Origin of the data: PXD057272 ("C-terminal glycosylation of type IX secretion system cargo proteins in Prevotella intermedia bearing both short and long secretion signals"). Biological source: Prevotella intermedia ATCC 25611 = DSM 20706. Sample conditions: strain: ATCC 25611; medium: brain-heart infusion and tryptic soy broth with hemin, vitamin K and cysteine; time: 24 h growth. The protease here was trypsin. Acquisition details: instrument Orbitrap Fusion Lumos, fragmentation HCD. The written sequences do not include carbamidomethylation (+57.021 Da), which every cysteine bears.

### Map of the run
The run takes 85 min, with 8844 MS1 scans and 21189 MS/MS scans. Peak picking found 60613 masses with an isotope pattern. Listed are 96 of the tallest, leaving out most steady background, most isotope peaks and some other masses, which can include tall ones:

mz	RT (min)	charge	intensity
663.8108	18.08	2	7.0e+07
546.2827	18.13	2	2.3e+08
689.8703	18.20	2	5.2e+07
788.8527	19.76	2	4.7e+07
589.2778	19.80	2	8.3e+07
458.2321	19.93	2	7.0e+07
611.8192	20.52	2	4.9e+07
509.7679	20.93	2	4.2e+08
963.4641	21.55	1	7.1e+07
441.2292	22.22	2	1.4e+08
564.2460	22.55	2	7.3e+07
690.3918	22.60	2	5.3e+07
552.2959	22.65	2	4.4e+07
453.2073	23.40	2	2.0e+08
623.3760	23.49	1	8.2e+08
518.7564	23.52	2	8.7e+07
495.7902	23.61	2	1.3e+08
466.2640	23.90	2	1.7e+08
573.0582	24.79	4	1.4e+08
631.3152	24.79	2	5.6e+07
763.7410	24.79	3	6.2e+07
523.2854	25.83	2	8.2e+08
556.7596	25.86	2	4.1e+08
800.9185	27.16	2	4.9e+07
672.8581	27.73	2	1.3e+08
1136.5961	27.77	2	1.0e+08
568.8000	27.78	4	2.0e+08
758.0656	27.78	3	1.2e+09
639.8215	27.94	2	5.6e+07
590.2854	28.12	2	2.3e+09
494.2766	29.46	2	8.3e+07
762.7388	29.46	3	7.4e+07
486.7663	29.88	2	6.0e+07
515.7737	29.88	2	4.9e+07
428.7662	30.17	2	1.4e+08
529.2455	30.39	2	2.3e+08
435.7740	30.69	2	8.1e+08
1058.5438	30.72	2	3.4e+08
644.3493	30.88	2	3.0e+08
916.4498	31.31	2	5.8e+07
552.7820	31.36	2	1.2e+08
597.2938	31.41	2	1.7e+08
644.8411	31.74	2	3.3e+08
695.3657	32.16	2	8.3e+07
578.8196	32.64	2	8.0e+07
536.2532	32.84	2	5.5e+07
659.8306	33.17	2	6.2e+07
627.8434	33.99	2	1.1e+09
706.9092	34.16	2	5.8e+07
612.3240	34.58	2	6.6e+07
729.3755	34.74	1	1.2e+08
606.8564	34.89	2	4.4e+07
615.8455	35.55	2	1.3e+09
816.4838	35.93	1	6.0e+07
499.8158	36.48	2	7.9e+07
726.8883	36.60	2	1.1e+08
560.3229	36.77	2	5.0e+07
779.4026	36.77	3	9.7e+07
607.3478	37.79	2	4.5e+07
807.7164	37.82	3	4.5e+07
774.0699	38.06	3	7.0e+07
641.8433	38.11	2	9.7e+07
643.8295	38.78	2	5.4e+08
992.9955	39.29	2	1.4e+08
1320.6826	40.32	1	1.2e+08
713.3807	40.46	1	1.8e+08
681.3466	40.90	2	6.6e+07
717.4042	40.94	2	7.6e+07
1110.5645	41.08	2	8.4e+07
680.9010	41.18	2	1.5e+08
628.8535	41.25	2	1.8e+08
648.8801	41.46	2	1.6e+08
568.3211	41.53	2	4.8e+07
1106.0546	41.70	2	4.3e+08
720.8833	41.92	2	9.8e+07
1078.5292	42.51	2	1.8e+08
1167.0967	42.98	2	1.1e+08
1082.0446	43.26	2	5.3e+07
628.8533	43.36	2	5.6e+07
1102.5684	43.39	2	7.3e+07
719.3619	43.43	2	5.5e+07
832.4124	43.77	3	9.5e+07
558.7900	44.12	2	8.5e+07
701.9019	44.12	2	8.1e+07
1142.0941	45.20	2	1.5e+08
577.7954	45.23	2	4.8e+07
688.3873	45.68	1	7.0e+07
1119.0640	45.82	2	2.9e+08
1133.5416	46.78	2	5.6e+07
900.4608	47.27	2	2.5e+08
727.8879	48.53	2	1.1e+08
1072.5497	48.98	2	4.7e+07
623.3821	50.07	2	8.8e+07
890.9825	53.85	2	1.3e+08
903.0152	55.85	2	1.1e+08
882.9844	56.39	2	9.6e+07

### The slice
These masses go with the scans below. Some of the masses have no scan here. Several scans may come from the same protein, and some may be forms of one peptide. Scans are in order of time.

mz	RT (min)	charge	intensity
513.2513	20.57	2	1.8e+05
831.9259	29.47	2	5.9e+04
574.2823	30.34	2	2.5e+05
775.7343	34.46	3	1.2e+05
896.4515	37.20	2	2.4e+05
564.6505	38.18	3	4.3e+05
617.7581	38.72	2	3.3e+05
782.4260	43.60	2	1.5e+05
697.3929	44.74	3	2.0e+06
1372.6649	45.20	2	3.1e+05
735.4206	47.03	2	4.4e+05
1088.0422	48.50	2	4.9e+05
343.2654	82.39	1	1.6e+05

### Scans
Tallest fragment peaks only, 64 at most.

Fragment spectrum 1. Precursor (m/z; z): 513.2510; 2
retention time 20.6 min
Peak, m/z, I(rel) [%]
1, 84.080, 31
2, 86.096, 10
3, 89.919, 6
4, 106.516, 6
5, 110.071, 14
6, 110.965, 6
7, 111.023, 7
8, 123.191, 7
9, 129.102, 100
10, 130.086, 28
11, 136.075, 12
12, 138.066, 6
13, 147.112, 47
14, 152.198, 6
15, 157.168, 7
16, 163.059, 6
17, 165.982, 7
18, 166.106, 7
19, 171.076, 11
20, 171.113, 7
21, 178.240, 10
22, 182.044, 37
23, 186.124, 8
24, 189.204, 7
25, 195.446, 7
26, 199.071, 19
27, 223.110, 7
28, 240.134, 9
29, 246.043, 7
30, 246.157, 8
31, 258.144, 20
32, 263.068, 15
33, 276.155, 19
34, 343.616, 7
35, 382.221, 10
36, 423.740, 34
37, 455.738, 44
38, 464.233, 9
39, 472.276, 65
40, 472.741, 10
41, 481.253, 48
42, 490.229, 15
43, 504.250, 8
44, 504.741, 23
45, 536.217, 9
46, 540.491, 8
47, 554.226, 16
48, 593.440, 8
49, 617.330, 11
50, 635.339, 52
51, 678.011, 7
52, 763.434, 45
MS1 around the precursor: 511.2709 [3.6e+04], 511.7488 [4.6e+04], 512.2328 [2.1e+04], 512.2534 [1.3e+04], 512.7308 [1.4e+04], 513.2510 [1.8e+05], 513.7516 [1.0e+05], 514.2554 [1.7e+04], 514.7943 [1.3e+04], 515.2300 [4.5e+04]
Labelled peaks: y1 = 147.112 | y2 = 276.155 | y4 = 472.276 | y5 = 635.339 | y6 = 763.434 | y6 2+ = 382.221 | y7 2+ = 455.738 | b2 = 263.068 | b4 = 554.226 | y1-H2O = 129.102 | y1-NH3 = 130.086 | y2-H2O = 258.144 | y5-H2O = 617.330 | y7-CH4SO 2+ = 423.740 | b2-CH4SO = 199.071 | b4-CH4SO = 490.229 | b4-H2O = 536.217 | precursor-CH4SO 2+ = 481.253 | precursor-H2O 2+ = 504.250 | precursor-NH3 2+ = 504.741 | Imm-K-NH3 = 84.080 | Imm-Y = 136.075
Suggested sequence: DM[Oxidation]KYPVEK [99%]
Protein: 3-deoxy-8-phosphooctulonate synthase (PI172_0881, A0AAD1BH62)

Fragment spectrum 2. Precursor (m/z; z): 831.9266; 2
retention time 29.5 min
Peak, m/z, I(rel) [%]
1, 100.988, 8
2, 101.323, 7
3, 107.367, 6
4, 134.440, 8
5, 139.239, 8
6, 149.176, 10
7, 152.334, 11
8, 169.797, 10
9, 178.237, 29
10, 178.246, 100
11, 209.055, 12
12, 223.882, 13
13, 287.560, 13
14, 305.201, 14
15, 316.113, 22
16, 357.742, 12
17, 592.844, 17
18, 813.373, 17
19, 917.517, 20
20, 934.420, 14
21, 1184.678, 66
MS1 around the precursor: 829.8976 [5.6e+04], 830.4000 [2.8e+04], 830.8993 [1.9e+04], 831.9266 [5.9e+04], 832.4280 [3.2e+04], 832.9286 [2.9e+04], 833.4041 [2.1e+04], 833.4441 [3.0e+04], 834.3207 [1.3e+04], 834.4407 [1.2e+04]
Labelled peaks: y8 = 917.517 | y11 = 1184.678 | y11 2+ = 592.844 | b3 = 316.113
Suggested sequence: EGEYPGIFTASVHKK [60%]; else anything else [40%]
Protein: a variant or close relative of Leucine-rich repeat domain-containing protein (CTM53_07075, A0AAJ3RT53), if the peptide is right

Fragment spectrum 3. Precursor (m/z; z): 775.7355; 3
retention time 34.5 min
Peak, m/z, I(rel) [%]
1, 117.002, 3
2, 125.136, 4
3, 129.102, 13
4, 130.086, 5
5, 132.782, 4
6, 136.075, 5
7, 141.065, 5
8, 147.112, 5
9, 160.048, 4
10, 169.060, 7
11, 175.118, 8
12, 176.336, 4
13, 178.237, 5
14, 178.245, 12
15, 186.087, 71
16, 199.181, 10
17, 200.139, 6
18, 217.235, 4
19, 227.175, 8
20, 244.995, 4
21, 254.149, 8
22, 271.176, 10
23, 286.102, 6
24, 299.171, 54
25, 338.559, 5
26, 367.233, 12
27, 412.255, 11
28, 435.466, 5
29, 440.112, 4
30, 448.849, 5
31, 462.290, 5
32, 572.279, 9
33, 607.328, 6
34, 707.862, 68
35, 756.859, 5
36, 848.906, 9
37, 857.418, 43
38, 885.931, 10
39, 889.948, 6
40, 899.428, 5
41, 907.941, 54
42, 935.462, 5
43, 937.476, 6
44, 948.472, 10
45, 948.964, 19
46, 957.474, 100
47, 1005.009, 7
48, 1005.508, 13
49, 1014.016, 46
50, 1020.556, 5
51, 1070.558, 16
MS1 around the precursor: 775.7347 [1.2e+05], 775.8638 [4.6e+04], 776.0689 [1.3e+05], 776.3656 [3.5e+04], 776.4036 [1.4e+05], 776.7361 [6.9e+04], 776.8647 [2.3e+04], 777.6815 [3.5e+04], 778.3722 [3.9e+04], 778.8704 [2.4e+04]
Labelled peaks: y1 = 175.118 | y4 = 607.328 | y11 2+ = 707.862 | y14 2+ = 857.418 | y15 2+ = 907.941 | y16 2+ = 957.474 | y17 2+ = 1014.016 | y18 2+ = 1070.558 | b2 = 186.087 | b3 = 299.171 | b4 = 412.255 | y12-NH3 2+ = 756.859 | y14-NH3 2+ = 848.906 | y15-NH3 2+ = 899.428 | y16-H2O 2+ = 948.472 | y16-NH3 2+ = 948.964 | y17-H2O 2+ = 1005.009 | y17-NH3 2+ = 1005.508 | b2-NH3 = 169.060 | a3 = 271.176 | internal-II-CO = 199.181 | internal-II = 227.175
Suggested sequence: ANIIVTPSDHIVTNQDEFRR [90%]
Protein: mannose-1-phosphate guanylyltransferase (CTM46_07040, A0A2A6EKR0)

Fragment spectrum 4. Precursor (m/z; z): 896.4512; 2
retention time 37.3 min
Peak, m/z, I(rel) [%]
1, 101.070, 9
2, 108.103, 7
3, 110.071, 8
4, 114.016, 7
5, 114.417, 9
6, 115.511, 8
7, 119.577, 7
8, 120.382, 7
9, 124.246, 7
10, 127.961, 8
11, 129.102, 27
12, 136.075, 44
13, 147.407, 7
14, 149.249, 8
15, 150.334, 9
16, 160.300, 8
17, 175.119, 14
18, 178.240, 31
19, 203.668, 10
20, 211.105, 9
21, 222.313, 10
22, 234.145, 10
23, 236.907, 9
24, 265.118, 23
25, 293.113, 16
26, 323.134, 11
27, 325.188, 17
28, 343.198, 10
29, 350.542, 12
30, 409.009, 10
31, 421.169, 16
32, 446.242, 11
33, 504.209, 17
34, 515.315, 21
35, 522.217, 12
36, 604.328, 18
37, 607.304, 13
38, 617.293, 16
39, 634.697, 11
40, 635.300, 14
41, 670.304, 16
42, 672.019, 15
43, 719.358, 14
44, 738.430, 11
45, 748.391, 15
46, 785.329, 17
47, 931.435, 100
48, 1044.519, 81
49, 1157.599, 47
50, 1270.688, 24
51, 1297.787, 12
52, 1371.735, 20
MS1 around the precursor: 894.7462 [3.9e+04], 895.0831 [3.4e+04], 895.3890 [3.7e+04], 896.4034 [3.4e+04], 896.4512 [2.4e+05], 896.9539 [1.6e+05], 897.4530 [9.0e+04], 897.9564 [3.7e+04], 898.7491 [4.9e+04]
Labelled peaks: y5 = 604.328 | y6 = 719.358 | y8 = 931.435 | y9 = 1044.519 | y10 = 1157.599 | y11 = 1270.688 | y12 = 1371.735 | b2 = 293.113 | b3 = 421.169 | b4 = 522.217 | b5 = 635.300 | b6 = 748.391 | y1-H2O = 129.102 | b4-H2O = 504.209 | b5-H2O = 617.293 | a2 = 265.118 | a5 = 607.304 | internal-QTL-H2O = 325.188 | internal-QTL = 343.198 | internal-PDDVDK = 670.304 | Imm-Q = 101.070 | Imm-Y = 136.075
Suggested sequence: YEQTLILPDDVDKDK [99%]
Protein: Hsp20/alpha crystallin family protein (CTI16_06440, A0A0S3UIN8)

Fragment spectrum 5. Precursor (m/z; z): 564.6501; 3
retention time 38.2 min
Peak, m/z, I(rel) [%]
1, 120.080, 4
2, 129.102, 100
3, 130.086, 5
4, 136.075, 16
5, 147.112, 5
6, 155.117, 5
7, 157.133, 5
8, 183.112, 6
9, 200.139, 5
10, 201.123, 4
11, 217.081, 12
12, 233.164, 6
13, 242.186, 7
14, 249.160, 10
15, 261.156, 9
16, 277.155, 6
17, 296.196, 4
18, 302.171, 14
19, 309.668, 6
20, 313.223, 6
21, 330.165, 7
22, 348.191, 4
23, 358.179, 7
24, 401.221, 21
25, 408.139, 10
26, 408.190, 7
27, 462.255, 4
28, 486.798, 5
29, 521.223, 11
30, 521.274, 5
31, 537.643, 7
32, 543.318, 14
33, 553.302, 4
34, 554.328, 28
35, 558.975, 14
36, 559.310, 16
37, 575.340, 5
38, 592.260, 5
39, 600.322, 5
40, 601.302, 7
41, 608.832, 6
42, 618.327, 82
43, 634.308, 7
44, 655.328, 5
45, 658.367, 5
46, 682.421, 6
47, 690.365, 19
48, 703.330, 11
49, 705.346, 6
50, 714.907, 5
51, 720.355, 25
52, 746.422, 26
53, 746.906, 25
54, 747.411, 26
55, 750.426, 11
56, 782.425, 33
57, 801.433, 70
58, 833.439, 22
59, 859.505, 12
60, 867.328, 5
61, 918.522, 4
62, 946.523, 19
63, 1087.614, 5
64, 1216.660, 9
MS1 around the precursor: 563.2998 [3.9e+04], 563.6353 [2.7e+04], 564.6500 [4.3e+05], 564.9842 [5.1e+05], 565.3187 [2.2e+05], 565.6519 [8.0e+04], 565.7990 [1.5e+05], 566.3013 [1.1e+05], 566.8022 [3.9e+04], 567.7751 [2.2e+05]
Labelled peaks: y1 = 147.112 | y2 = 261.156 | y3 = 408.190 | y4 = 521.274 | y5 = 618.327 | y5 2+ = 309.668 | y6 = 746.422 | y7 = 859.505 | y8 2+ = 486.798 | y9 = 1087.614 | y10 = 1216.660 | y10 2+ = 608.832 | y11 2+ = 690.365 | y12 2+ = 746.906 | y13 2+ = 782.425 | b2 = 200.139 | b3 = 313.223 | b6 = 720.355 | b7 = 833.439 | b8 = 946.523 | y1-H2O = 129.102 | y1-NH3 = 130.086 | y5-CH4SO = 554.328 | y5-NH3 = 601.302 | y6-CH4SO = 682.421 | y10-NH3 2+ = 600.322 | y11-CH4SO 2+ = 658.367 | y12-CH4SO 2+ = 714.907 | y13-CH4SO 2+ = 750.426 | b2-NH3 = 183.112 | b3-NH3 = 296.196 | b6-NH3 = 703.330 | a8 = 918.522 | precursor-CH4SO 3+ = 543.318 | precursor-NH3 3+ = 558.975 | internal-LK = 242.186 | internal-LY-CO = 249.160 | internal-LY = 277.155 | internal-ALY = 348.191 | internal-PLM[Oxidation] = 358.179 | internal-YED = 408.139 | internal-LYED = 521.223 | Imm-Y = 136.075 | precursor-NH3 3+ 13C = 559.310 | y12 2+ 13C = 747.411
Suggested sequence: KALYEDILKPLM[Oxidation]NK [99%]
Protein: Uncharacterized protein (CTM46_01700, A0A2D3NH66)

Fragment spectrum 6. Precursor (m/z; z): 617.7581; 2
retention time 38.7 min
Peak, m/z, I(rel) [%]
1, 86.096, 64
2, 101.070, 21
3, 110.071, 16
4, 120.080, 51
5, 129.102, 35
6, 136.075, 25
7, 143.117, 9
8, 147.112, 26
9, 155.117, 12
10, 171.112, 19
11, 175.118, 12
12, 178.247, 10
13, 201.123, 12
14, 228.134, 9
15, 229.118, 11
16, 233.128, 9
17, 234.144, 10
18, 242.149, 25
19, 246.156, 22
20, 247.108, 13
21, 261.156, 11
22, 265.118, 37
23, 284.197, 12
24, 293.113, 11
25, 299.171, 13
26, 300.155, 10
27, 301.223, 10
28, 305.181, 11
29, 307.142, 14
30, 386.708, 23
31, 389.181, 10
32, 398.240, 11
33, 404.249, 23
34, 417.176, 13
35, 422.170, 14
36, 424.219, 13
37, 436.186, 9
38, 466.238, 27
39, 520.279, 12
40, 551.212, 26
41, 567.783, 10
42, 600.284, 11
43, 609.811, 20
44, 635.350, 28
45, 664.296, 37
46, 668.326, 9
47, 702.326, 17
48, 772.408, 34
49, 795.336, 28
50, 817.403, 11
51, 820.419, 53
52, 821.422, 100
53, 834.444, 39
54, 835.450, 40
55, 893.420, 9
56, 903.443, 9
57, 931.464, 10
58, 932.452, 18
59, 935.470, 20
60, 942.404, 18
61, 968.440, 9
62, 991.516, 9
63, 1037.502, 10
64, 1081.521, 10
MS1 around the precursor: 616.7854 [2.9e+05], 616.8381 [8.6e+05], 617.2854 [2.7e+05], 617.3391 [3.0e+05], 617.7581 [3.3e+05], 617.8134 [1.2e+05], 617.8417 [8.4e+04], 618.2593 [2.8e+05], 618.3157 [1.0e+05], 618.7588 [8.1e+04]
Labelled peaks: y1 = 147.112 | y2 = 307.142 | y3 = 436.186 | y4 = 551.212 | y5 = 664.296 | y6 = 795.336 | y7 = 942.404 | b2 = 293.113 | y1-H2O = 129.102 | b3-H2O = 422.170 | a2 = 265.118 | Imm-L/I = 86.096 | Imm-F = 120.080 | Imm-Y = 136.075
Suggested sequence: EYFMIDECK [99%]
Protein: Uncharacterized protein (CTM46_01700, A0A2D3NH66)
Probably co-isolated: ADIYHFIEAR, charge 2, m/z 617.81; its peaks: y1 = 175.118 | y2 = 246.156 | b3 = 300.155 | y5 = 635.350 | y6 = 772.408 | y7 = 935.470

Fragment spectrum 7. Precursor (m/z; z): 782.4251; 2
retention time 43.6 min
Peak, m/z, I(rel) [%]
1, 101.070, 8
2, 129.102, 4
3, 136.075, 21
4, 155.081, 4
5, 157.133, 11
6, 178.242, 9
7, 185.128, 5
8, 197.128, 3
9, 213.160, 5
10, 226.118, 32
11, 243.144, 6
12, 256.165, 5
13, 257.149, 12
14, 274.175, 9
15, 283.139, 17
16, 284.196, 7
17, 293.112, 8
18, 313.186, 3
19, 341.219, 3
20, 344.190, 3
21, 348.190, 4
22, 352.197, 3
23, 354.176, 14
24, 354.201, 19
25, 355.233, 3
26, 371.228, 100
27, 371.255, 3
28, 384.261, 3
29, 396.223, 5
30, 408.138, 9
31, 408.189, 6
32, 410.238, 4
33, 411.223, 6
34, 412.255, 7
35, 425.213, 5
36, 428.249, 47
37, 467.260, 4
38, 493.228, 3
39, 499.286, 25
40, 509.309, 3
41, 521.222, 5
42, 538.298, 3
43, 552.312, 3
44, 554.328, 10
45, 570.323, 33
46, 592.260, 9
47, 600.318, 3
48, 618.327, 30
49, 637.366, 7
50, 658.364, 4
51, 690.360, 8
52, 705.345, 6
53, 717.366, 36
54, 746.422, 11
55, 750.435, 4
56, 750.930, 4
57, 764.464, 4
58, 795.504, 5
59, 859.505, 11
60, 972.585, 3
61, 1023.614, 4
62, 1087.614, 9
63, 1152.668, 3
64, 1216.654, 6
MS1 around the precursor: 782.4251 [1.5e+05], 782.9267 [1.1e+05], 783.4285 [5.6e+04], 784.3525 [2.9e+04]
Against scan 5, this peptide measures about 128.09 Da lighter. The peaks in common include scan 5's y3, y5, y6, y7, y9, y10 and y11 2+. Shifted by that mass: that scan's b3 to 185.128 (b2 here), b6 to 592.260 (b5 here), b7 to 705.345 (b6 here).
Labelled peaks: y3 = 408.189 | y5 = 618.327 | y6 = 746.422 | y7 = 859.505 | y8 = 972.585 | y9 = 1087.614 | y10 = 1216.654 | y11 2+ = 690.360 | b2 = 185.128 | b3 = 348.190 | b5 = 592.260 | b6 = 705.345 | y1-H2O = 129.102 | y2-H2O = 243.144 | y3-CH4SO = 344.190 | y5-CH4SO = 554.328 | y7-CH4SO = 795.504 | y9-CH4SO = 1023.614 | y10-NH3 2+ = 600.318 | y11-CH4SO 2+ = 658.364 | b10-NH3 2+ = 570.323 | a2 = 157.133 | internal-YED = 408.138 | internal-LYED = 521.222 | Imm-Y = 136.075
Suggested sequence: ALYEDILKPLM[Oxidation]NK [99%]
Protein: Uncharacterized protein (CTM46_01700, A0A2D3NH66)

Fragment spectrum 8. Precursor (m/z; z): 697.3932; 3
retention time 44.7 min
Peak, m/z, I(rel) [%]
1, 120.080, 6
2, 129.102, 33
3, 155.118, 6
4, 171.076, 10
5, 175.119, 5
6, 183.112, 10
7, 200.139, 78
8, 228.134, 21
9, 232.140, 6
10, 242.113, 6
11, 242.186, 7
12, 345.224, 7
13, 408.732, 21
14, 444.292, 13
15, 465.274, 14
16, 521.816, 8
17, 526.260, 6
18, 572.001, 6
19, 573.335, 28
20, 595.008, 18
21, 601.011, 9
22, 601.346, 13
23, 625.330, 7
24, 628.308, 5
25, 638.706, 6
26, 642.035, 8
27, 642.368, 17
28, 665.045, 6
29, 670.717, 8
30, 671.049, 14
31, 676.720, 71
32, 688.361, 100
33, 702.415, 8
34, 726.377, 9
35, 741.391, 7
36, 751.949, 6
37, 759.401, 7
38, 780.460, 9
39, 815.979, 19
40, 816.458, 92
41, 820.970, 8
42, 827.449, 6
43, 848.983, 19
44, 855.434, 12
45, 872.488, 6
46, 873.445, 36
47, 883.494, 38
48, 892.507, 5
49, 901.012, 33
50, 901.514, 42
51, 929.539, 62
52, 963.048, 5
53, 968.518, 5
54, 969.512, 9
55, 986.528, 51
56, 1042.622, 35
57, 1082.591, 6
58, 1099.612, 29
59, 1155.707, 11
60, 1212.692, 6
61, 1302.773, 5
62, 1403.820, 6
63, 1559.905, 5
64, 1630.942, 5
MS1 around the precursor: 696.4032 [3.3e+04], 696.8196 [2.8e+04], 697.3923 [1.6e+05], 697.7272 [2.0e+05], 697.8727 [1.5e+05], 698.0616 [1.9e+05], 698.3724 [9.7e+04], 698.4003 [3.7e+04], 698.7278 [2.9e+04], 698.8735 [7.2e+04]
Labelled peaks: y1 = 175.119 | y14 2+ = 816.458 | b6 = 759.401 | b8 = 873.445 | b9 = 986.528 | b6-H2O = 741.391 | b8-H2O = 855.434 | b9-H2O = 968.518 | b9-NH3 = 969.512 | Imm-F = 120.080
Suggested sequence: LLDNFRGGINVILM[Oxidation]SPRR at M+3 [40%]; else anything else [60%]
Protein: AAA family ATPase (CUB97_05110, A0A2M8M900), if the peptide is right

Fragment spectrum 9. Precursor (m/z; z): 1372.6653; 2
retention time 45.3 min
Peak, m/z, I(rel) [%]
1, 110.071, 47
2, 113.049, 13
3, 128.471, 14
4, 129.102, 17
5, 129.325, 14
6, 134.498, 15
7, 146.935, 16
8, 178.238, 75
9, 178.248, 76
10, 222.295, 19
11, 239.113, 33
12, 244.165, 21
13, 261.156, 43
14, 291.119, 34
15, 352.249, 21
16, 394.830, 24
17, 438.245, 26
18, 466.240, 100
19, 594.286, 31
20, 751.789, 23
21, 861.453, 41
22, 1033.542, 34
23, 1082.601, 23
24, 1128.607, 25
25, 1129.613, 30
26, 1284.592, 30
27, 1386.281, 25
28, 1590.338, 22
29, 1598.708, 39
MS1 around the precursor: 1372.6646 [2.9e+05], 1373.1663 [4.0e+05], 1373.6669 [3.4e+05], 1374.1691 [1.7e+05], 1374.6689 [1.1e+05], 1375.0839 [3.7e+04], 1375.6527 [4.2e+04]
Labelled peaks: y2 = 261.156 | y5 = 594.286 | y11 = 1284.592 | y14 = 1598.708 | b2 = 239.113 | b4 = 466.240 | b8 = 861.453 | b10 = 1033.542 | y1-H2O = 129.102 | b11-H2O = 1128.607 | a4 = 438.245 | Imm-H = 110.071 | b11-H2O 13C = 1129.613
Suggested sequence: HTNLPANLATIGQETFAENQFADNK [90%]
Protein: Leucine-rich repeat domain-containing protein (CTM53_07075, A0AAJ3RT53)

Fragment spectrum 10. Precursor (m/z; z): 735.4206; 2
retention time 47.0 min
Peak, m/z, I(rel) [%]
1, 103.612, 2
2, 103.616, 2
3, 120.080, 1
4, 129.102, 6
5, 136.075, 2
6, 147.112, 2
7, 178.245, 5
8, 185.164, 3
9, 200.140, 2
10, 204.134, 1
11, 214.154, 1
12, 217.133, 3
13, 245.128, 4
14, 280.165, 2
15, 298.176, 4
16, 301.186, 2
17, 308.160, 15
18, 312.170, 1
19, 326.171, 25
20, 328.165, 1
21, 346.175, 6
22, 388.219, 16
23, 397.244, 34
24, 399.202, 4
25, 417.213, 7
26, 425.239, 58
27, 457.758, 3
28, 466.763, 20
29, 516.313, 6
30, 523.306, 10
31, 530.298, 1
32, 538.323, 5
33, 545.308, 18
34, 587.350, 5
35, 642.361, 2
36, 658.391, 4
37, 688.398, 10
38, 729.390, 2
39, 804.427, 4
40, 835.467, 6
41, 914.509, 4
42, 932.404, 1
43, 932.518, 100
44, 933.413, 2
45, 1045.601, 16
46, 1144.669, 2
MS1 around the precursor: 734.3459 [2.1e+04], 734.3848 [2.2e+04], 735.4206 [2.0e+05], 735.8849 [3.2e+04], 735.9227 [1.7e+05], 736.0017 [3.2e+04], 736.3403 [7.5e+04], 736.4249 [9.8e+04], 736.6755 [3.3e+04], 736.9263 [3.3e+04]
Labelled peaks: y1 = 147.112 | y2 = 204.134 | y4 = 388.219 | y5 = 516.313 | y6 = 587.350 | y7 = 688.398 | y8 = 835.467 | y9 = 932.518 | y9 2+ = 466.763 | y10 = 1045.601 | y10 2+ = 523.306 | y11 = 1144.669 | b3 = 326.171 | b4 = 425.239 | b5 = 538.323 | y1-H2O = 129.102 | y9-H2O = 914.509 | y9-H2O 2+ = 457.758 | b3-H2O = 308.160 | a3 = 298.176 | a4 = 397.244 | internal-AK = 200.140 | internal-PF-CO = 217.133 | internal-PF = 245.128 | internal-TAK = 301.186 | internal-PFT-H2O = 328.165 | internal-PFT = 346.175 | internal-PFTA = 417.213 | internal-PFTAK = 545.308 | internal-PFTAKP = 642.361 | Imm-F = 120.080
Suggested sequence: [Glu->pyro-Glu]-ETIVLPFTAKPSGK [35%]; else [Glu->pyro-Glu]-ETLVLPFTAKPSGK [35%]; else anything else [30%]
Leucine and isoleucine cannot be told apart here.
Protein: Leucine-rich repeat domain-containing protein (CTM53_07075, A0AAJ3RT53), if the peptide is right

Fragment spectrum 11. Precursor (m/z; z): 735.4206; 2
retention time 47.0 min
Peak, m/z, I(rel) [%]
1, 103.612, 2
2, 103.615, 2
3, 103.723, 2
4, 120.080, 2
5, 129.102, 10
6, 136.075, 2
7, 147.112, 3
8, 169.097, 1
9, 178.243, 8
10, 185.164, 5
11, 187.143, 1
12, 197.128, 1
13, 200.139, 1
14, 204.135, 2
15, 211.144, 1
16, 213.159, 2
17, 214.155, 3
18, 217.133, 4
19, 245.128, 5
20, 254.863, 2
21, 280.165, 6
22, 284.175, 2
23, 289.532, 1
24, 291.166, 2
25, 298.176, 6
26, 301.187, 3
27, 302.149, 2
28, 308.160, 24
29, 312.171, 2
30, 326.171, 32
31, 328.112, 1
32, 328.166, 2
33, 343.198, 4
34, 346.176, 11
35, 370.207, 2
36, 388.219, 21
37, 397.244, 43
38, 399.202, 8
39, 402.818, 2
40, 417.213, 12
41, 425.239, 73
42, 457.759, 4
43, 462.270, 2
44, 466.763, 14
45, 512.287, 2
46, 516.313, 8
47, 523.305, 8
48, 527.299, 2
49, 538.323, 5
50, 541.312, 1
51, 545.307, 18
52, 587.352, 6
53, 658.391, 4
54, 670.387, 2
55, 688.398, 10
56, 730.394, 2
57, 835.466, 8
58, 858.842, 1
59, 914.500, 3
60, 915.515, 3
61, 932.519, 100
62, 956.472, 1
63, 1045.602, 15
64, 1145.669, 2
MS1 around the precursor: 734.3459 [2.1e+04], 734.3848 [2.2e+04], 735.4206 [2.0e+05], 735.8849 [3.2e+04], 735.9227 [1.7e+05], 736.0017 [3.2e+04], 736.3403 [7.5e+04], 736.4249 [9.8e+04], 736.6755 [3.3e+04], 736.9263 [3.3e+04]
Labelled peaks: y1 = 147.112 | y2 = 204.135 | y3 = 291.166 | y4 = 388.219 | y5 = 516.313 | y6 = 587.352 | y7 = 688.398 | y8 = 835.466 | y9 = 932.519 | y9 2+ = 466.763 | y10 = 1045.602 | y10 2+ = 523.305 | b3 = 326.171 | b4 = 425.239 | b5 = 538.323 | y1-H2O = 129.102 | y4-H2O = 370.207 | y7-H2O = 670.387 | y9-H2O = 914.500 | y9-H2O 2+ = 457.759 | b3-H2O = 308.160 | a3 = 298.176 | a4 = 397.244 | internal-IV-CO = 185.164 | internal-AK = 200.139 | internal-LP = 211.144 | internal-IV = 213.159 | internal-PF-CO = 217.133 | internal-PF = 245.128 | internal-TAK = 301.187 | internal-PFT-H2O = 328.166 | internal-PFT = 346.176 | internal-PFTA = 417.213 | internal-PFTAK = 545.307 | Imm-F = 120.080
Suggested sequence: [Glu->pyro-Glu]-ETIVLPFTAKPSGK [35%]; else [Glu->pyro-Glu]-ETLVLPFTAKPSGK [35%]; else anything else [30%]
Leucine and isoleucine cannot be told apart here.
Protein: Leucine-rich repeat domain-containing protein (CTM53_07075, A0AAJ3RT53), if the peptide is right

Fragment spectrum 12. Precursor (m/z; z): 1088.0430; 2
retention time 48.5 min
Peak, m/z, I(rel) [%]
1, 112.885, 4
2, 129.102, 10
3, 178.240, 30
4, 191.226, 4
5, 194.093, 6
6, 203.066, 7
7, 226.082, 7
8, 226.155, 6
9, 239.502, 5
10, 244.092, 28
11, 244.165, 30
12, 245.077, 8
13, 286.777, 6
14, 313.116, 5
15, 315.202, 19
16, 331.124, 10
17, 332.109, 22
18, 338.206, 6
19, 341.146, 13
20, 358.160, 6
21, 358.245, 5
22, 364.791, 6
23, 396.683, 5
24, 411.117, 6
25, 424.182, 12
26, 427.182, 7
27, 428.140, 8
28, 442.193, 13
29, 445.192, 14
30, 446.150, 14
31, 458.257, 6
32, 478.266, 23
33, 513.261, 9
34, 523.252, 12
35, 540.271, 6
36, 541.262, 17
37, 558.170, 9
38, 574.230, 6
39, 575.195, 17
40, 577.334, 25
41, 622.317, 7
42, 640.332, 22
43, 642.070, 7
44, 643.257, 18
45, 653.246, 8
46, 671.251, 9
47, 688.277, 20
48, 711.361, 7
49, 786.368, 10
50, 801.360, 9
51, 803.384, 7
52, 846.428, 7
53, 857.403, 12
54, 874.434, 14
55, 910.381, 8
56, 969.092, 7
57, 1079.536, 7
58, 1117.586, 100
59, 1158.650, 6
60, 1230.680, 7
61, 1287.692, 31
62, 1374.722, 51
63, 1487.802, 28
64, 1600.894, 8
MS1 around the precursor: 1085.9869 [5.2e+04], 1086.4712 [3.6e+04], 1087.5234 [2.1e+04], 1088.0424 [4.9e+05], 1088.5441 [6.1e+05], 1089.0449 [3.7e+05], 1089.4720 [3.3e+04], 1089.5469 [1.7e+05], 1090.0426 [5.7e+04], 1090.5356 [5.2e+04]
Labelled peaks: y2 = 244.165 | y3 = 315.202 | y4 = 478.266 | y5 = 577.334 | y10 = 1117.586 | y11 = 1230.680 | y12 = 1287.692 | y13 = 1374.722 | y14 = 1487.802 | y15 = 1600.894 | b2 = 244.092 | b3 = 331.124 | b4 = 446.150 | b5 = 575.195 | b6 = 688.277 | b7 = 801.360 | y1-H2O = 129.102 | y2-H2O = 226.155 | b2-H2O = 226.082 | b3-H2O = 313.116 | b4-H2O = 428.140 | b5-NH3 = 558.170 | b6-NH3 = 671.251 | precursor-NH3 2+ = 1079.536 | internal-SD = 203.066 | internal-DE = 245.077 | internal-ESD = 332.109 | internal-PEN = 341.146 | internal-DEL = 358.160 | internal-PENT = 442.193 | internal-SDEL = 445.192 | internal-PENTV = 541.262 | internal-PENTVV = 640.332
Suggested sequence: NESDELLSGLPENTVVYAPK [99%]
Protein: Leucine-rich repeat domain-containing protein (CTM53_07075, A0AAJ3RT53)

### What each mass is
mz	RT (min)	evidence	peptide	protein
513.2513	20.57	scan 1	DM[Oxidation]KYPVEK	3-deoxy-8-phosphooctulonate synthase (A0AAD1BH62)
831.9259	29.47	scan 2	EGEYPGIFTASVHKK (uncertain)	a variant or close relative of Leucine-rich repeat domain-containing protein (A0AAJ3RT53), if the peptide is right
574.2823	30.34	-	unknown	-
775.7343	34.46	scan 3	ANIIVTPSDHIVTNQDEFRR	mannose-1-phosphate guanylyltransferase (A0A2A6EKR0)
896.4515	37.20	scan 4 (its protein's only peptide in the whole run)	YEQTLILPDDVDKDK	Hsp20/alpha crystallin family protein (A0A0S3UIN8) (rests on one peptide)
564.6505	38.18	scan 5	KALYEDILKPLM[Oxidation]NK	Uncharacterized protein (A0A2D3NH66)
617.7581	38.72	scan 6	EYFMIDECK	Uncharacterized protein (A0A2D3NH66)
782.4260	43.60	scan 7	ALYEDILKPLM[Oxidation]NK	Uncharacterized protein (A0A2D3NH66)
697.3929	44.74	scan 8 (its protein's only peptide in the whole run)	LLDNFRGGINVILM[Oxidation]SPRR at M+3 (only a guess)	AAA family ATPase (A0A2M8M900), if the peptide is right (rests on one peptide)
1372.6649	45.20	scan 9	HTNLPANLATIGQETFAENQFADNK	Leucine-rich repeat domain-containing protein (A0AAJ3RT53)
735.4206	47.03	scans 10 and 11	[Glu->pyro-Glu]-ETIVLPFTAKPSGK (only a guess)	Leucine-rich repeat domain-containing protein (A0AAJ3RT53), if the peptide is right
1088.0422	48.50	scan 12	NESDELLSGLPENTVVYAPK	Leucine-rich repeat domain-containing protein (A0AAJ3RT53)
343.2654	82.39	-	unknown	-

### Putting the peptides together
- Scans 5, 6 and 7: 3 peptides of Uncharacterized protein (CTM46_01700, A0A2D3NH66). These scans cover residues 138-146 and 183-196 of its 199 residues.
- Scans 9 and 12: 2 peptides of Leucine-rich repeat domain-containing protein (CTM53_07075, A0AAJ3RT53). These scans cover residues 150-174 and 382-401 of its 660 residues. Scans 2, 10 and 11 may belong here too.